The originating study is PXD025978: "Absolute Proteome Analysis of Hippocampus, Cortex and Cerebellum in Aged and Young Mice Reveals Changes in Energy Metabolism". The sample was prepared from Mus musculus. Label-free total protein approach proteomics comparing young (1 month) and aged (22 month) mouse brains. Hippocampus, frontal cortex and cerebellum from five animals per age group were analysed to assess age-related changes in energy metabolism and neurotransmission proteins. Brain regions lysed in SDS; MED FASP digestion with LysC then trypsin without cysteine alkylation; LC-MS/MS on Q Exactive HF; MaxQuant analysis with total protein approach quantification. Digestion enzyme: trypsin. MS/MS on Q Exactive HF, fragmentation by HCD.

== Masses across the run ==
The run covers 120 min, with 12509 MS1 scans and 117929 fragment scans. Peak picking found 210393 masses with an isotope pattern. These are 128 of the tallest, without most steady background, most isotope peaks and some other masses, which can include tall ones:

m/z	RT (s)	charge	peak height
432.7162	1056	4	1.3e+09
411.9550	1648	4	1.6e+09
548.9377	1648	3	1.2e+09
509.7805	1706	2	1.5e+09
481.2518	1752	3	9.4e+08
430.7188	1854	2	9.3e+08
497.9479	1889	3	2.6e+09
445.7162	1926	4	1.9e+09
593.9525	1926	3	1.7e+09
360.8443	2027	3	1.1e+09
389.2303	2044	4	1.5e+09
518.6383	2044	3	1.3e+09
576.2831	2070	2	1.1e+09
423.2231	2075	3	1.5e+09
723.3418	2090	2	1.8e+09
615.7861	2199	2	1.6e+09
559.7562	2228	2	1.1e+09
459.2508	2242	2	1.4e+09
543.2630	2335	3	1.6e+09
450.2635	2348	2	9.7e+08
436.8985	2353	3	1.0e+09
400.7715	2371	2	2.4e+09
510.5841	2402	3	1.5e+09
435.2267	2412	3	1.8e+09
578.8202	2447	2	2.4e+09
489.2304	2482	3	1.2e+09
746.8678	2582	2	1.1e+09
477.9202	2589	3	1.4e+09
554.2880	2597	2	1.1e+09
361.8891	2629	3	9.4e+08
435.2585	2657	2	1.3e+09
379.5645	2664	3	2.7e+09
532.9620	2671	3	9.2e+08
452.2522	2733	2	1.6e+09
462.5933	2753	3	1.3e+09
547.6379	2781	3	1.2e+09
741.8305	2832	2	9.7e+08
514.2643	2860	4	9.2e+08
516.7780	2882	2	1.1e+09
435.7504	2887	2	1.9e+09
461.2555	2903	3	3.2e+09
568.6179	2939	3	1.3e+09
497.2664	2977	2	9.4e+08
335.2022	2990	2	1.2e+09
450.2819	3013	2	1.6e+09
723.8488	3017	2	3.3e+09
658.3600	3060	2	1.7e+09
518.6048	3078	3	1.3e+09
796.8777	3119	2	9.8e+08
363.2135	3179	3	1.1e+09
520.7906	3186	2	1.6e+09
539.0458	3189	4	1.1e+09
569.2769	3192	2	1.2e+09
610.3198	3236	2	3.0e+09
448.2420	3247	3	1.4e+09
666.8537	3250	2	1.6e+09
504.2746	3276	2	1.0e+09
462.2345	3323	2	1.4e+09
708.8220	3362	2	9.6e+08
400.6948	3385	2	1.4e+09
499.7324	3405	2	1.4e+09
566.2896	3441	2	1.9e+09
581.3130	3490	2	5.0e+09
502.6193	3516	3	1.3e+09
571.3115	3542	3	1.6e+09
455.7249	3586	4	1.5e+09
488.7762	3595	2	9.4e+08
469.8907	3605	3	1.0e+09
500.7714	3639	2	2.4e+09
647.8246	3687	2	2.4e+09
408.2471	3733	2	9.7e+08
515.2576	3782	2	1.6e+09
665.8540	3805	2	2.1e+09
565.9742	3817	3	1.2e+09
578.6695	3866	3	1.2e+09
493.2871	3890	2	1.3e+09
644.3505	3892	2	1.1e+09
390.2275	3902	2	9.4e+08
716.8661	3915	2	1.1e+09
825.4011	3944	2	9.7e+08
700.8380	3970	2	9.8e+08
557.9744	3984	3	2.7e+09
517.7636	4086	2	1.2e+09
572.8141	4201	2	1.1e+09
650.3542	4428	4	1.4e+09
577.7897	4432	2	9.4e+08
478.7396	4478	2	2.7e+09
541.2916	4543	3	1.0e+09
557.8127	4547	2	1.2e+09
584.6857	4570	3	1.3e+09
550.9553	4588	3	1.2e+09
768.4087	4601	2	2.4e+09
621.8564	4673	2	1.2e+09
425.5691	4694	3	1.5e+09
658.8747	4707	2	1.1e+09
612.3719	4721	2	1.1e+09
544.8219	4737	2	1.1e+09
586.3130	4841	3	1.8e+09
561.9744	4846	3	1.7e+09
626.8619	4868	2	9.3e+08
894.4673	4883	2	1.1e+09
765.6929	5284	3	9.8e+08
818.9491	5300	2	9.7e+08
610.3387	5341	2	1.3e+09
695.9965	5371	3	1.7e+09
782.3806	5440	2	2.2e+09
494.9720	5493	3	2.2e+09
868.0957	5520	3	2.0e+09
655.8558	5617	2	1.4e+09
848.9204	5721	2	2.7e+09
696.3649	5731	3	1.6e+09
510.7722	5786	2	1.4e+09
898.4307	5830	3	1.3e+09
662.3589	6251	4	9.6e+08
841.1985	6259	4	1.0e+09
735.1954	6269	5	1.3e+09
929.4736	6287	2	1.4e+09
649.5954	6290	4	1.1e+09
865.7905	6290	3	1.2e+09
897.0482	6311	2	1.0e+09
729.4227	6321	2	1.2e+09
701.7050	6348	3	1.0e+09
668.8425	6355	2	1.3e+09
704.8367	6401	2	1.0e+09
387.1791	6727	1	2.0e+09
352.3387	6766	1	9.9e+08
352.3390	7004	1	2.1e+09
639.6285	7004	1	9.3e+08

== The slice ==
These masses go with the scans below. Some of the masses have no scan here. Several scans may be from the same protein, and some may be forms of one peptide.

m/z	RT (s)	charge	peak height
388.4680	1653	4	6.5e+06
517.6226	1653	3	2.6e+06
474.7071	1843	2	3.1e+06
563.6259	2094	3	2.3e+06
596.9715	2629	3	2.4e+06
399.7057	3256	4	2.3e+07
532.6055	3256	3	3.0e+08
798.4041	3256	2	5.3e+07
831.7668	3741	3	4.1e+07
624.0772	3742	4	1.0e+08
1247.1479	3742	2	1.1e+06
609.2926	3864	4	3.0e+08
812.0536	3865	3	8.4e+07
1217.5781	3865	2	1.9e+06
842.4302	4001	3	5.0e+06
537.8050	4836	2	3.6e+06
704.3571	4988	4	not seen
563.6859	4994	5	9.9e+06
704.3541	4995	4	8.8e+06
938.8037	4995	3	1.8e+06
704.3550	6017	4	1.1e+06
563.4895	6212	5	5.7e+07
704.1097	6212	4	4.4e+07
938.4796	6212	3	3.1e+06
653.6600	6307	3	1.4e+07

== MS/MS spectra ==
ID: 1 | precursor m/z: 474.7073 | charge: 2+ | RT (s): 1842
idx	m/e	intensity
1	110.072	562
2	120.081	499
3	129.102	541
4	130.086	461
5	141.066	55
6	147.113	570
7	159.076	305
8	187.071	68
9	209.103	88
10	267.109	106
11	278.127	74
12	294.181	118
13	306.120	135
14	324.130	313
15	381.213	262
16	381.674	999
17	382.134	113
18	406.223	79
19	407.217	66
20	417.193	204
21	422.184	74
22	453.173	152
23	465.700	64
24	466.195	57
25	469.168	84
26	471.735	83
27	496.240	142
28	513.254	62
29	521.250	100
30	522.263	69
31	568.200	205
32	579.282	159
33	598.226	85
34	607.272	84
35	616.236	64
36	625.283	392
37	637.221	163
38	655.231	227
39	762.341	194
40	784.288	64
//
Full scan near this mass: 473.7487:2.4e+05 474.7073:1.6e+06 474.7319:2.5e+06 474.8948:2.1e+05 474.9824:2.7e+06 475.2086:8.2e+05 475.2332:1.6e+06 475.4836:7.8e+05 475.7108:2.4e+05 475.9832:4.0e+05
Fragment ions: {"y1+ +K": 147.11, "y2+ +F": 294.18, "y3+ +S": 381.21, "y4+ +D": 496.24, "y5+ +E": 625.28, "y6+ +H": 762.34, "y6++": 381.67, "y7++ +A": 417.19, "b2+ +DA": 187.07, "b3+ +H": 324.13, "b4+ +E": 453.17, "b5+ +D": 568.20, "b6+ +S": 655.23, "y1-H2O+": 129.10, "y1-NH3+": 130.09, "y5-H2O+": 607.27, "b3-H2O+": 306.12, "b6-H2O+": 637.22, "b7-H2O+": 784.29, "a2+": 159.08, "precursor-H2O++": 465.70, "precursor-NH3++": 466.20, "internal-AH": 209.10, "internal-HE": 267.11, "internal-HED": 382.13, "internal-HEDS": 469.17, "Imm-H": 110.07, "Imm-F": 120.08}
Plausible peptides:
* DAHEDSFK (very strong, 99%)

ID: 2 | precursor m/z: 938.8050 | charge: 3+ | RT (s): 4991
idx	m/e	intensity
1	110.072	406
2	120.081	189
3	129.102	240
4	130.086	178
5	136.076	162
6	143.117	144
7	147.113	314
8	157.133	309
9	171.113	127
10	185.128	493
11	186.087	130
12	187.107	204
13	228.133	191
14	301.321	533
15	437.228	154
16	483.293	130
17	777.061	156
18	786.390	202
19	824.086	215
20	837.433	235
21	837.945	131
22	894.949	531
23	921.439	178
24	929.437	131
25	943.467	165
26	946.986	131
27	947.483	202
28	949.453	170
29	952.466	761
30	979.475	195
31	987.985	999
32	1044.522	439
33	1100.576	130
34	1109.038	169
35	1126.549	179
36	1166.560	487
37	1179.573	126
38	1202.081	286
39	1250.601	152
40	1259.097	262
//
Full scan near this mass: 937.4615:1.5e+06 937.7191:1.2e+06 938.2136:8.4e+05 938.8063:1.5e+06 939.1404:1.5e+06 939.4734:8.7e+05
Fragment ions: {"y1+ +K": 147.11, "y7+": 949.45, "y15++": 837.43, "y16++ +D": 894.95, "y17++ +N(deam)": 952.47, "y18++ +A": 987.99, "y19++ +L": 1044.52, "y20++ +E": 1109.04, "y21++ +D": 1166.56, "y22++ +A": 1202.08, "y23++ +N": 1259.10, "b2+ +AL": 185.13, "b5+ +INA": 483.29, "y1-H2O+": 129.10, "y1-NH3+": 130.09, "y17-H2O++": 943.47, "y18-NH3++": 979.48, "y23-NH3++": 1250.60, "a2+": 157.13, "internal-VA-CO": 143.12, "internal-VA": 171.11, "internal-NA": 186.09, "internal-IN": 228.13, "Imm-H": 110.07}
Plausible peptides:
* ALINADELAN(deam)DVAGAEALLDRHQEHK (strong, 90%)

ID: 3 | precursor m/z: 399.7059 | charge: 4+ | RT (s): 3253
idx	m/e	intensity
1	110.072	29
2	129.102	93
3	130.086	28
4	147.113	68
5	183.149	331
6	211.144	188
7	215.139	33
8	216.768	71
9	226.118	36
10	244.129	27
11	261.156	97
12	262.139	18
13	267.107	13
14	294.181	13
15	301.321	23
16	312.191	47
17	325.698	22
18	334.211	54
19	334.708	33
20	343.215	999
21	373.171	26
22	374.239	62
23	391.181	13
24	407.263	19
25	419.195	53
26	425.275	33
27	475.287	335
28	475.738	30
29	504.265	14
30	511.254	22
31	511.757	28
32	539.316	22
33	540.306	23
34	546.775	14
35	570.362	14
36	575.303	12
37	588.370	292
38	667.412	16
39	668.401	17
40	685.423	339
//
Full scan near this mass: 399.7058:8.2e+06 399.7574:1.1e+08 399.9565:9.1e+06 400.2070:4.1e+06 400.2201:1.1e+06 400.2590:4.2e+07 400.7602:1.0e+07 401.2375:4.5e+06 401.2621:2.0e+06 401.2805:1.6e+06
Fragment ions: {"y1+ +K": 147.11, "y2+ +D": 262.14, "y3+ +E": 391.18, "y4+ +L": 504.27, "y5+ +A": 575.30, "b2+ +HE": 267.11, "b7++": 419.20, "b8++ +L": 475.74, "b9++ +A": 511.25, "b10++ +A": 546.78, "y1-H2O+": 129.10, "y1-NH3+": 130.09, "y2-H2O+": 244.13, "y3-H2O+": 373.17, "Imm-H": 110.07}
Plausible peptides:
* HEGLERDLAALEDK (strong, 90%)

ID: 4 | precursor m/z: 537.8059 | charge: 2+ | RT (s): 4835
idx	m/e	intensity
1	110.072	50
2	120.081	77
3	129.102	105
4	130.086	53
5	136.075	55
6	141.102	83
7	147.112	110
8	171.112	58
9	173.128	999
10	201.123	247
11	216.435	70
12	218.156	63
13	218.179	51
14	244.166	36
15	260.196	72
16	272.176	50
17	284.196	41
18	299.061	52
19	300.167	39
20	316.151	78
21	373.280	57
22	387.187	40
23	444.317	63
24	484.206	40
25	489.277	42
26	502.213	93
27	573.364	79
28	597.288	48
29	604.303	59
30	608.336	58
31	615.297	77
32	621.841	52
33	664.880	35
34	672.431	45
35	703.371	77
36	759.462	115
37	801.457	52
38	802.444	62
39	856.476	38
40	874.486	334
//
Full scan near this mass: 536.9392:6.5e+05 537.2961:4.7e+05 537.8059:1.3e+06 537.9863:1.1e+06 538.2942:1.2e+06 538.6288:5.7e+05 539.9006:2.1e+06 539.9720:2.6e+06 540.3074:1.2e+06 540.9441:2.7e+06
Fragment ions: {"y1+ +K": 147.11, "y2+ +I": 260.20, "y3+ +L": 373.28, "y4+ +A": 444.32, "y5+ +E": 573.36, "y6+ +V": 672.43, "y7+ +S": 759.46, "y8+ +D": 874.49, "b2+ +SL": 201.12, "b3+ +D": 316.15, "y1-H2O+": 129.10, "y1-NH3+": 130.09, "y8-H2O+": 856.48, "a2+": 173.13, "internal-SVEA": 387.19}
Plausible peptides:
* SLDSVEALIK (weak, 50%)
* SLDSVEALLK (weak, 50%)
Leucine and isoleucine cannot be told apart here.

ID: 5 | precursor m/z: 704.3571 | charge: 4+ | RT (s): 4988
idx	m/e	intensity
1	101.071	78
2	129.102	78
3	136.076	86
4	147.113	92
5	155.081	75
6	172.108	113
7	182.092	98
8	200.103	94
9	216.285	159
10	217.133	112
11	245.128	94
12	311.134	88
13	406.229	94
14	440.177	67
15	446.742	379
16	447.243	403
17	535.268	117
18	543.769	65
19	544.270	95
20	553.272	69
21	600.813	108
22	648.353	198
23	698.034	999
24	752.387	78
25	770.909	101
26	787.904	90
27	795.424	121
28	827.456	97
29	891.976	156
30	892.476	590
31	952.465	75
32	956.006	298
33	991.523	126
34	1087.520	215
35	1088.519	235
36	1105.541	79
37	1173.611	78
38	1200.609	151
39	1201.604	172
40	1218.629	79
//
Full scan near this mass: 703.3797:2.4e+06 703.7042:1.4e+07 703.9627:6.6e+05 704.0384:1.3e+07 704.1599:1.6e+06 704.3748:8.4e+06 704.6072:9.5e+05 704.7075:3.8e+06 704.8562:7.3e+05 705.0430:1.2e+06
Fragment ions: {"y1+ +K": 147.11, "y13++": 752.39, "y14++ +A": 787.90, "y17++ +N(deam)DV": 952.47, "b23++": 1201.60, "y1-H2O+": 129.10, "Imm-Q": 101.07}
Plausible peptides:
* ALINADELAN(deam)DVAGAEALLDRHQEHK (weak, 45%)
* ALIN(deam)ADELANDVAGAEALLDRHQEHK (very weak, 5%)
These differ only in where the modification sits.

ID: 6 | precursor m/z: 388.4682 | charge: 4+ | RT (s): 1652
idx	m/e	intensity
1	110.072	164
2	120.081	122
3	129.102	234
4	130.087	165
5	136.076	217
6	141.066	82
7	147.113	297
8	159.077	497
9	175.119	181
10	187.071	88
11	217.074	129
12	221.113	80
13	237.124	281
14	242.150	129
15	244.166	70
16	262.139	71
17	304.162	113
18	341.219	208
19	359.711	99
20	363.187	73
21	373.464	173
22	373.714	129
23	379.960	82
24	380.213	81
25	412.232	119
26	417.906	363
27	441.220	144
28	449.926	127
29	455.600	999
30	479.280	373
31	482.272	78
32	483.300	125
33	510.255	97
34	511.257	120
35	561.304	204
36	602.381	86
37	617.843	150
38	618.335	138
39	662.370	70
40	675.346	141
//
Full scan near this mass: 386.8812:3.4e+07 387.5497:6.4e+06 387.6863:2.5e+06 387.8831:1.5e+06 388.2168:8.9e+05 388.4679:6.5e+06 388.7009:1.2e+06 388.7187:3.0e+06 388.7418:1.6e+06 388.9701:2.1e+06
Fragment ions: {"y1+ +R": 175.12, "y2+ +E": 304.16, "y3+ +H": 441.22, "y3++": 221.11, "y9+++": 380.21, "y10+++ +L": 417.91, "y11+++ +L": 455.60, "y12+++ +A": 479.28, "y12++++": 359.71, "b2+ +DA": 187.07, "y9-NH3++": 561.30, "y10-NH3++": 617.84, "a2+": 159.08, "Imm-H": 110.07}
Plausible peptides:
* DALLSRRNALHER (very strong, 99%)

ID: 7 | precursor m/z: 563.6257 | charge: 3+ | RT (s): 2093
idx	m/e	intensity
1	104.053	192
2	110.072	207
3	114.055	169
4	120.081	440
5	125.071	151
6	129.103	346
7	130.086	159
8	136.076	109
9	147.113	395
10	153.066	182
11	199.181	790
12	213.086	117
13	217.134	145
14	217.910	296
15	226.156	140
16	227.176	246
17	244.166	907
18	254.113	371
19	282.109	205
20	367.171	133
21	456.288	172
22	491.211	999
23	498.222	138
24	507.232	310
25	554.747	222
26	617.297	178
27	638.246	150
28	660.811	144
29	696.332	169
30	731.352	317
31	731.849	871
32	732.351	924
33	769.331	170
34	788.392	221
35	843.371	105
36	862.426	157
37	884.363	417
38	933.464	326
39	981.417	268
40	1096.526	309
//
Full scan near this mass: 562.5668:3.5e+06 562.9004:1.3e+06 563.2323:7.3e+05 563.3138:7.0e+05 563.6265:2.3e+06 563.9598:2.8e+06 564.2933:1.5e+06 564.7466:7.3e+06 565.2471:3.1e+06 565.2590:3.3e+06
Fragment ions: {"y1+ +K": 147.11, "y7+": 862.43, "y8+ +A": 933.46, "y9+ +Y": 1096.53, "y10++ +H": 617.30, "y11++ +S": 660.81, "y12++ +A": 696.33, "y13++ +A": 731.85, "y14++ +L": 788.39, "b2+ +LL": 227.18, "y1-H2O+": 129.10, "y1-NH3+": 130.09, "a2+": 199.18, "internal-AASH": 367.17, "Imm-H": 110.07, "Imm-Y": 136.08, "y13++ 13C": 732.35}
Plausible peptides:
* LLAASHYASDEVREK (very strong, 99%)

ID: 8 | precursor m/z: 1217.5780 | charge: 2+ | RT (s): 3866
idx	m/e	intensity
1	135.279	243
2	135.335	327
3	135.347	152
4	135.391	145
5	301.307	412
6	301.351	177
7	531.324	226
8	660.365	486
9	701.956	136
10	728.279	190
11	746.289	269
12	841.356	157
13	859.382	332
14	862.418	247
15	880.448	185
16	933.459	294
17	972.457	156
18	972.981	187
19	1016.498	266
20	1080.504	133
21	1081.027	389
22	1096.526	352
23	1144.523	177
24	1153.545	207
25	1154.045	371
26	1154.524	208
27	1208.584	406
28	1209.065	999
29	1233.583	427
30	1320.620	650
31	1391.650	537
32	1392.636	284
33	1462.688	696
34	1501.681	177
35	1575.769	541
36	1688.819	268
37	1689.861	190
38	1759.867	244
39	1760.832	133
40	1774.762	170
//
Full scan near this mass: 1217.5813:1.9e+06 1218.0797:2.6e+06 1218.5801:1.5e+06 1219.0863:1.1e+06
Relative to scan 7, the neutral mass is about 745.29 Da heavier. Shared peaks include that scan's y7+, y8+ and y9+. Shifted by that mass: scan 7's b2+ to 972.46 (b10+ here).
Fragment ions: {"y4+": 531.32, "y5+ +E": 660.37, "y7+ +SD": 862.42, "y8+ +A": 933.46, "y9+ +Y": 1096.53, "y10+ +H": 1233.58, "y11+ +S": 1320.62, "y12+ +A": 1391.65, "y13+ +A": 1462.69, "y14+ +L": 1575.77, "y16+ +AL": 1759.87, "y16++": 880.45, "y18++ +GQ": 972.98, "y19++ +S": 1016.50, "y20++ +E": 1081.03, "b8+": 746.29, "b9+ +L": 859.38, "b10+ +L": 972.46, "b15+": 1501.68, "b18+ +ASD": 1774.76, "b22++": 1144.52, "b8-H2O+": 728.28, "b9-H2O+": 841.36, "precursor-H2O++": 1208.58, "precursor-NH3++": 1209.07}
Plausible peptides:
* SADESGQALLAASHYASDEVREK (very strong, 99%)

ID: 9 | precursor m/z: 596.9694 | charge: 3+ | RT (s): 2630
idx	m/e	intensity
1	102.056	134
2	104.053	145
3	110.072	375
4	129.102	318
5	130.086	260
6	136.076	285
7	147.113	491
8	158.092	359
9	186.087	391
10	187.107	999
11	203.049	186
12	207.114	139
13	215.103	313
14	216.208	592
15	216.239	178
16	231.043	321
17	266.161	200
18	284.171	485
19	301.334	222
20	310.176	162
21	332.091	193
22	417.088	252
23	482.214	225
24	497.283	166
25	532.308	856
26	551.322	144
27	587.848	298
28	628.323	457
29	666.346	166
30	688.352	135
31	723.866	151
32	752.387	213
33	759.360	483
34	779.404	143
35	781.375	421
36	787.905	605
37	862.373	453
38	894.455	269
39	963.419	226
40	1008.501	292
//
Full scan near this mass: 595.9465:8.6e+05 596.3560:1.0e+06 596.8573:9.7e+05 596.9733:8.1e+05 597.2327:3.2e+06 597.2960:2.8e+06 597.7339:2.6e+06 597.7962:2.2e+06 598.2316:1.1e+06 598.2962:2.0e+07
Fragment ions: {"y1+ +K": 147.11, "y2+ +H": 284.17, "y3++ +E": 207.11, "y11++": 688.35, "y12++ +A": 723.87, "y13++ +G": 752.39, "y14++ +A": 787.91, "b2+ +DV": 215.10, "y1-H2O+": 129.10, "y1-NH3+": 130.09, "y2-H2O+": 266.16, "a2+": 187.11, "Imm-E": 102.06, "Imm-H": 110.07}
Plausible peptides:
* DVAGAEALLDRHQEHK (strong, 90%)

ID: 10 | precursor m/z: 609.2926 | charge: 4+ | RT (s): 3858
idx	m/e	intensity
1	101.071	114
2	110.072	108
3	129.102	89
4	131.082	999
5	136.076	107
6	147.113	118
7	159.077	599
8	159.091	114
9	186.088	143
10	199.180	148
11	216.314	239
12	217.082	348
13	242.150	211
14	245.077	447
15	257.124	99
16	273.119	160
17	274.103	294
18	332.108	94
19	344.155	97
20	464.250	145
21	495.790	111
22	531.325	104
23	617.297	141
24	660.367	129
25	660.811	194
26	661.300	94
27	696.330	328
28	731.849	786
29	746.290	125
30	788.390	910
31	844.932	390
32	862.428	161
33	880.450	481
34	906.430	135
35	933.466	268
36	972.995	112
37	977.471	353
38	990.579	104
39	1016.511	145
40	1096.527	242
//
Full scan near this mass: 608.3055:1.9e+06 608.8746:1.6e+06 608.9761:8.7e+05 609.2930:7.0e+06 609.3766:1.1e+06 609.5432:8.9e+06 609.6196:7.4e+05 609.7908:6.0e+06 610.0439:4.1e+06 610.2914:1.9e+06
Same neutral mass as scan 8, in a different charge state and at about the same time. The peaks in common include scan 8's y4+, y5+, y7+, y8+, y9+, y16++, y18++ and y19++.
Fragment ions: {"y1+ +K": 147.11, "y4+ +VRE": 531.33, "y5+ +E": 660.37, "y7+ +SD": 862.43, "y8+ +A": 933.47, "y9+ +Y": 1096.53, "y10++ +H": 617.30, "y11++ +S": 660.81, "y12++ +A": 696.33, "y13++ +A": 731.85, "y14++ +L": 788.39, "y15++ +L": 844.93, "y16++ +A": 880.45, "y18++ +GQ": 973.00, "y19++ +S": 1016.51, "b2+ +SA": 159.08, "b3+ +D": 274.10, "b8+": 746.29, "y1-H2O+": 129.10, "b14-NH3++": 661.30, "a2+": 131.08, "internal-GQ": 186.09, "internal-ES": 217.08, "internal-DE": 245.08, "internal-GQA": 257.12, "internal-SGQ": 273.12, "internal-DES": 332.11, "internal-SGQA": 344.16, "Imm-Q": 101.07, "Imm-H": 110.07, "Imm-Y": 136.08}
Plausible peptides:
* SADESGQALLAASHYASDEVREK (very strong, 99%)

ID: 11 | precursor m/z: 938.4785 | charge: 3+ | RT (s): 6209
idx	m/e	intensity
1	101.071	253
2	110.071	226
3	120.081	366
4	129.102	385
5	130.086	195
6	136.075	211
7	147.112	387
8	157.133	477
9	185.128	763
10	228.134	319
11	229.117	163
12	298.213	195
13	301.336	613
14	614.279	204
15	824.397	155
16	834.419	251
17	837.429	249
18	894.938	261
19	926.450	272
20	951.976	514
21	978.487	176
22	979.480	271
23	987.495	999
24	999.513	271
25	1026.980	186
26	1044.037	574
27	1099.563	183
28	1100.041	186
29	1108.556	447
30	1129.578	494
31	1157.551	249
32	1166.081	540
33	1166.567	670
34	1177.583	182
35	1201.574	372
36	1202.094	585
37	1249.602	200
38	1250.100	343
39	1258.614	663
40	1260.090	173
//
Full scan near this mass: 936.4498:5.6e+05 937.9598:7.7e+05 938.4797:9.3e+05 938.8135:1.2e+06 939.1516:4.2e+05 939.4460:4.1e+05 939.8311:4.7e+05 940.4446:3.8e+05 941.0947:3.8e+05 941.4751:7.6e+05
Against scan 2, this peptide measures about 0.98 Da lighter. Shared peaks include that scan's b2+, y1+, y15++ and y16++. Moved by the same mass, divided by the ion's charge: scan 2's y17++ to 951.98, y18++ to 987.50, y19++ to 1044.04, y20++ to 1108.56, y21++ to 1166.08.
Fragment ions: {"y1+ +K": 147.11, "y6+": 834.42, "y15++": 837.43, "y16++ +D": 894.94, "y17++ +N": 951.98, "y18++ +A": 987.50, "y19++ +L": 1044.04, "y20++ +E": 1108.56, "y21++ +D": 1166.08, "y22++ +A": 1201.57, "y23++ +N": 1258.61, "b2+ +AL": 185.13, "b3+ +I": 298.21, "y1-H2O+": 129.10, "y1-NH3+": 130.09, "y18-H2O++": 978.49, "y20-H2O++": 1099.56, "y20-NH3++": 1100.04, "y21-NH3++": 1157.55, "y23-H2O++": 1249.60, "y23-NH3++": 1250.10, "a2+": 157.13, "internal-IN": 228.13, "internal-LD": 229.12, "Imm-Q": 101.07, "Imm-H": 110.07}
Plausible peptides:
* ALINADELANDVAGAEALLDRHQEHK (strong, 90%)

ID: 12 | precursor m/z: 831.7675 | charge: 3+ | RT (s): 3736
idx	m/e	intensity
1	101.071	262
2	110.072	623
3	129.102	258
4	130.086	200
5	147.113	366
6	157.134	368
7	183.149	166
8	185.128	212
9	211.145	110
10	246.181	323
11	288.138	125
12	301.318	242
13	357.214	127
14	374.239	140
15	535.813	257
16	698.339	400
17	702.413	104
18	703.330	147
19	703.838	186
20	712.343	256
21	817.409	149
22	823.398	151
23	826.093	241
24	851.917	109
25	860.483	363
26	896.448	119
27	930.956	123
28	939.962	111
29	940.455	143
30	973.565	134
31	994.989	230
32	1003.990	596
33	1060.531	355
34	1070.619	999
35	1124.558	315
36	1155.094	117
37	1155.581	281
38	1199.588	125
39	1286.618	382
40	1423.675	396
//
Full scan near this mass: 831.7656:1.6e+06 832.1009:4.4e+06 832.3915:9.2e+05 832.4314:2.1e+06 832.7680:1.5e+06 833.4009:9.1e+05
Fragment ions: {"y1+ +K": 147.11, "y2+ +V": 246.18, "y3+ +Q": 374.24, "y6+ +SQI": 702.41, "y8+ +SA": 860.48, "y9+ +L": 973.57, "y10+ +P": 1070.62, "y10++": 535.81, "y21++": 1155.09, "b2+ +AL": 185.13, "b3+ +C": 288.14, "b11+": 1199.59, "b12+ +S": 1286.62, "b13+ +H": 1423.68, "b13++": 712.34, "b15++ +PL": 817.41, "b17++ +SA": 896.45, "b18++ +S": 939.96, "b19++ +Q": 1003.99, "b20++ +I": 1060.53, "b21++ +Q": 1124.56, "y1-H2O+": 129.10, "y1-NH3+": 130.09, "y3-NH3+": 357.21, "b13-H2O++": 703.33, "b16-H2O++": 851.92, "b18-H2O++": 930.96, "b19-H2O++": 994.99, "a2+": 157.13, "precursor-NH3+++": 826.09, "internal-PL-CO": 183.15, "internal-PL": 211.15, "Imm-Q": 101.07, "Imm-H": 110.07, "b13-H2O++ 13C": 703.84}
Plausible peptides:
* ALCAEADRLQQSHPLSASQIQVK (very strong, 99%)

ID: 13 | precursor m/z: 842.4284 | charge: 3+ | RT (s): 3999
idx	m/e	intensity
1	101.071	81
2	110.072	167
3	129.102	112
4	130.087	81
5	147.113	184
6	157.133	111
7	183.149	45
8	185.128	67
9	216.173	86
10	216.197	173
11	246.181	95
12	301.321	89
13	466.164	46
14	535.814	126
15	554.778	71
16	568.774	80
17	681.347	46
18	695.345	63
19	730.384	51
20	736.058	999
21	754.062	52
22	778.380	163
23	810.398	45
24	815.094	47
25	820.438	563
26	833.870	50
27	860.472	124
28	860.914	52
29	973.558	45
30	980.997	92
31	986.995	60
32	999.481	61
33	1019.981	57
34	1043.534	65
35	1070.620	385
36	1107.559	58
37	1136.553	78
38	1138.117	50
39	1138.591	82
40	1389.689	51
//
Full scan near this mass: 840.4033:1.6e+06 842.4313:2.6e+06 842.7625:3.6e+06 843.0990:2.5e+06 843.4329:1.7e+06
Fragment ions: {"y1+ +K": 147.11, "y2+ +V": 246.18, "y10+": 1070.62, "y10++": 535.81, "y20+++": 736.06, "b2+ +AL": 185.13, "b19++": 1019.98, "y1-H2O+": 129.10, "y1-NH3+": 130.09, "a2+": 157.13, "Imm-Q": 101.07, "Imm-H": 110.07}
Plausible peptides:
* ALC(diox)AEADRLQQSHPLSASQIQVK (very weak, 35%)

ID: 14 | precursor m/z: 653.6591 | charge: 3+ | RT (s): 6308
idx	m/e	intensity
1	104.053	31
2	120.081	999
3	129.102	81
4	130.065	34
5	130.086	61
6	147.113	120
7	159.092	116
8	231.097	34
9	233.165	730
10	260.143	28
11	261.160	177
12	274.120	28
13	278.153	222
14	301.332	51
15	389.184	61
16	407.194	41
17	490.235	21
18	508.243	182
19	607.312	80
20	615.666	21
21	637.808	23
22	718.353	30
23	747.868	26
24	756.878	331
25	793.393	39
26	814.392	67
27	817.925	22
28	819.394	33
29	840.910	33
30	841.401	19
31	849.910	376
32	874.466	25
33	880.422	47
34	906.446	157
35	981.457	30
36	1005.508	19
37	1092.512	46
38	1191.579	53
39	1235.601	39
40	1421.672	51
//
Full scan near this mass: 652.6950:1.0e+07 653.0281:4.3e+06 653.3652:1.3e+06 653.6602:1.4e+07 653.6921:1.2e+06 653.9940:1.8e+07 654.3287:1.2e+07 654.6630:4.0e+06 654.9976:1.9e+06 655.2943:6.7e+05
Fragment ions: {"y1+ +K": 147.11, "y2+ +M": 278.15, "y3+ +E": 407.19, "y4+ +T": 508.24, "y5+ +V": 607.31, "y6+ +W": 793.39, "y7+ +S": 880.42, "y12++": 756.88, "y13++ +D": 814.39, "y14++ +A": 849.91, "y15++ +L": 906.45, "b2+ +FL": 261.16, "y1-H2O+": 129.10, "y1-NH3+": 130.09, "y2-H2O+": 260.14, "y3-H2O+": 389.18, "y4-H2O+": 490.24, "y10-H2O+": 1191.58, "y12-H2O++": 747.87, "y14-H2O++": 840.91, "a2+": 233.17, "internal-TE": 231.10, "internal-SW": 274.12, "Imm-M": 104.05, "Imm-F": 120.08, "Imm-W": 159.09}
Plausible peptides:
* FLADFRDLTSWVTEMK (very strong, 99%)

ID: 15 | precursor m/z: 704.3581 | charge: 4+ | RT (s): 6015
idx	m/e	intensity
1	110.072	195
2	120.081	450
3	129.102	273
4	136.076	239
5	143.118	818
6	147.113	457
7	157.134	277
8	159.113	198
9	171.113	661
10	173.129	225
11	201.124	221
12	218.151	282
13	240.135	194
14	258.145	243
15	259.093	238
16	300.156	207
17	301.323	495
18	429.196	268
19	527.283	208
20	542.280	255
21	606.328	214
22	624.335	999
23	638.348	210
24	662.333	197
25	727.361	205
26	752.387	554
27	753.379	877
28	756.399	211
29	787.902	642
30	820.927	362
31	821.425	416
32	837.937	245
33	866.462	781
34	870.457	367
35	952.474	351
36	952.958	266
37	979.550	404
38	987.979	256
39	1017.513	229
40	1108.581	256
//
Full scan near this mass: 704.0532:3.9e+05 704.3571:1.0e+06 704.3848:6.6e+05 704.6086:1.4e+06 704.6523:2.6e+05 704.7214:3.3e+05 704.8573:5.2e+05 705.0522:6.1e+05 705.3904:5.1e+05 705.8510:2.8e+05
Same neutral mass as scan 2, in a different charge state, but 17 min later. Recurring here: scan 2's y1+, y17++ and y18++.
Fragment ions: {"y1+ +K": 147.11, "y13++": 752.39, "y14++ +A": 787.90, "y17++ +N(deam)DV": 952.47, "y18++ +A": 987.98, "b7+": 727.36, "y1-H2O+": 129.10, "a2+": 157.13, "internal-LAN(deam)": 300.16, "internal-ADEL": 429.20, "Imm-H": 110.07}
Plausible peptides:
* ALINADELAN(deam)DVAGAEALLDRHQEHK (weak, 55%)

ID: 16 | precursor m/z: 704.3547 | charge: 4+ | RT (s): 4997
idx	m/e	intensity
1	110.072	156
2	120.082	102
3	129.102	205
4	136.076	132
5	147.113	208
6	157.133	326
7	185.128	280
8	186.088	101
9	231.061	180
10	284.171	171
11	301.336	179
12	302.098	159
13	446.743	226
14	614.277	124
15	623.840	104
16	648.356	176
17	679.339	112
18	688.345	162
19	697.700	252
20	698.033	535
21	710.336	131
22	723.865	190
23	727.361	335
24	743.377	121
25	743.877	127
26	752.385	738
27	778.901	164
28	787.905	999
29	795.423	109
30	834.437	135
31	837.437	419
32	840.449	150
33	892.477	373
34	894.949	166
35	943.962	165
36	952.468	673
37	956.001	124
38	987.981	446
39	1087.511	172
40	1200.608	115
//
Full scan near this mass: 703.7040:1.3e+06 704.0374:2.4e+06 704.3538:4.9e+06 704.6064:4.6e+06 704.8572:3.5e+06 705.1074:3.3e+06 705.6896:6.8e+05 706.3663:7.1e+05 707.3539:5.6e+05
Same neutral mass as scan 2, in a different charge state and at about the same time. Recurring here: scan 2's b2+, y1+, y15++, y16++, y17++ and y18++.
Fragment ions: {"y1+ +K": 147.11, "y2+ +H": 284.17, "y6+": 834.44, "y10++": 623.84, "y11++ +E": 688.35, "y12++ +A": 723.87, "y13++ +G": 752.39, "y14++ +A": 787.91, "y15++ +V": 837.44, "y16++ +D": 894.95, "y17++ +N(deam)": 952.47, "y18++ +A": 987.98, "b2+ +AL": 185.13, "b7+": 727.36, "b8+ +L": 840.45, "y1-H2O+": 129.10, "y11-H2O++": 679.34, "y13-H2O++": 743.38, "y13-NH3++": 743.88, "y14-H2O++": 778.90, "y17-NH3++": 943.96, "b7-NH3+": 710.34, "a2+": 157.13, "internal-NA": 186.09, "internal-N(deam)D": 231.06, "internal-AN(deam)D": 302.10, "Imm-H": 110.07}
Plausible peptides:
* ALINADELAN(deam)DVAGAEALLDRHQEHK (very strong, 98%)

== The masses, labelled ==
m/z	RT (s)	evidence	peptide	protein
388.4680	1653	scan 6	DALLSRRNALHER	Sptan1
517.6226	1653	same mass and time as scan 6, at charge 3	DALLSRRNALHER	Sptan1
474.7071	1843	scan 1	DAHEDSFK	Sptan1
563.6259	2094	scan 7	LLAASHYASDEVREK	Sptan1
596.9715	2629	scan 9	DVAGAEALLDRHQEHK	Sptan1
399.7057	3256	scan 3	HEGLERDLAALEDK	Sptan1
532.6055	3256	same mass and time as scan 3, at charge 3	HEGLERDLAALEDK	Sptan1
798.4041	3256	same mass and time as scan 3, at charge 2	HEGLERDLAALEDK	Sptan1
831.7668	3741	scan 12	ALCAEADRLQQSHPLSASQIQVK	Sptan1
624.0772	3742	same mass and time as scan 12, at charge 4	ALCAEADRLQQSHPLSASQIQVK	Sptan1
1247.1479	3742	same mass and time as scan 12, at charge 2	ALCAEADRLQQSHPLSASQIQVK	Sptan1
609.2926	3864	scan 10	SADESGQALLAASHYASDEVREK	Sptan1
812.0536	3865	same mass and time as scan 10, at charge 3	SADESGQALLAASHYASDEVREK	Sptan1
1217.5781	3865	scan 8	SADESGQALLAASHYASDEVREK	Sptan1
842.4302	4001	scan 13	ALC(diox)AEADRLQQSHPLSASQIQVK (only a guess)	Sptan1, if the peptide is right
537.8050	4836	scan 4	SLDSVEALIK (I or L uncertain)	Sptan1
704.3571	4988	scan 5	ALINADELAN(deam)DVAGAEALLDRHQEHK (only a guess)	Sptan1, if the peptide is right
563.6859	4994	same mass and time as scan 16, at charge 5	ALINADELAN(deam)DVAGAEALLDRHQEHK	Sptan1
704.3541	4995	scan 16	ALINADELAN(deam)DVAGAEALLDRHQEHK	Sptan1
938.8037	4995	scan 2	ALINADELAN(deam)DVAGAEALLDRHQEHK	Sptan1
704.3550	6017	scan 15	ALINADELAN(deam)DVAGAEALLDRHQEHK (uncertain)	Sptan1, if the peptide is right
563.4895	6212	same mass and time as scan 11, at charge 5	ALINADELANDVAGAEALLDRHQEHK	Sptan1
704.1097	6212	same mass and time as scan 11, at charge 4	ALINADELANDVAGAEALLDRHQEHK	Sptan1
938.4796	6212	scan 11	ALINADELANDVAGAEALLDRHQEHK	Sptan1
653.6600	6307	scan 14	FLADFRDLTSWVTEMK	Sptan1

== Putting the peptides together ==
- Scans 1, 2, 3, 4, 6, 7, 8, 9, 10, 11, 12, 14 and 16: 10 peptides of Spectrin alpha chain, non-erythrocytic 1 (Sptan1, P16546). These scans cover residues 297-310, 313-335, 366-407, 411-441, 498-507 and 549-561 of its 2472 residues. Scans 5, 13 and 15 may belong here too.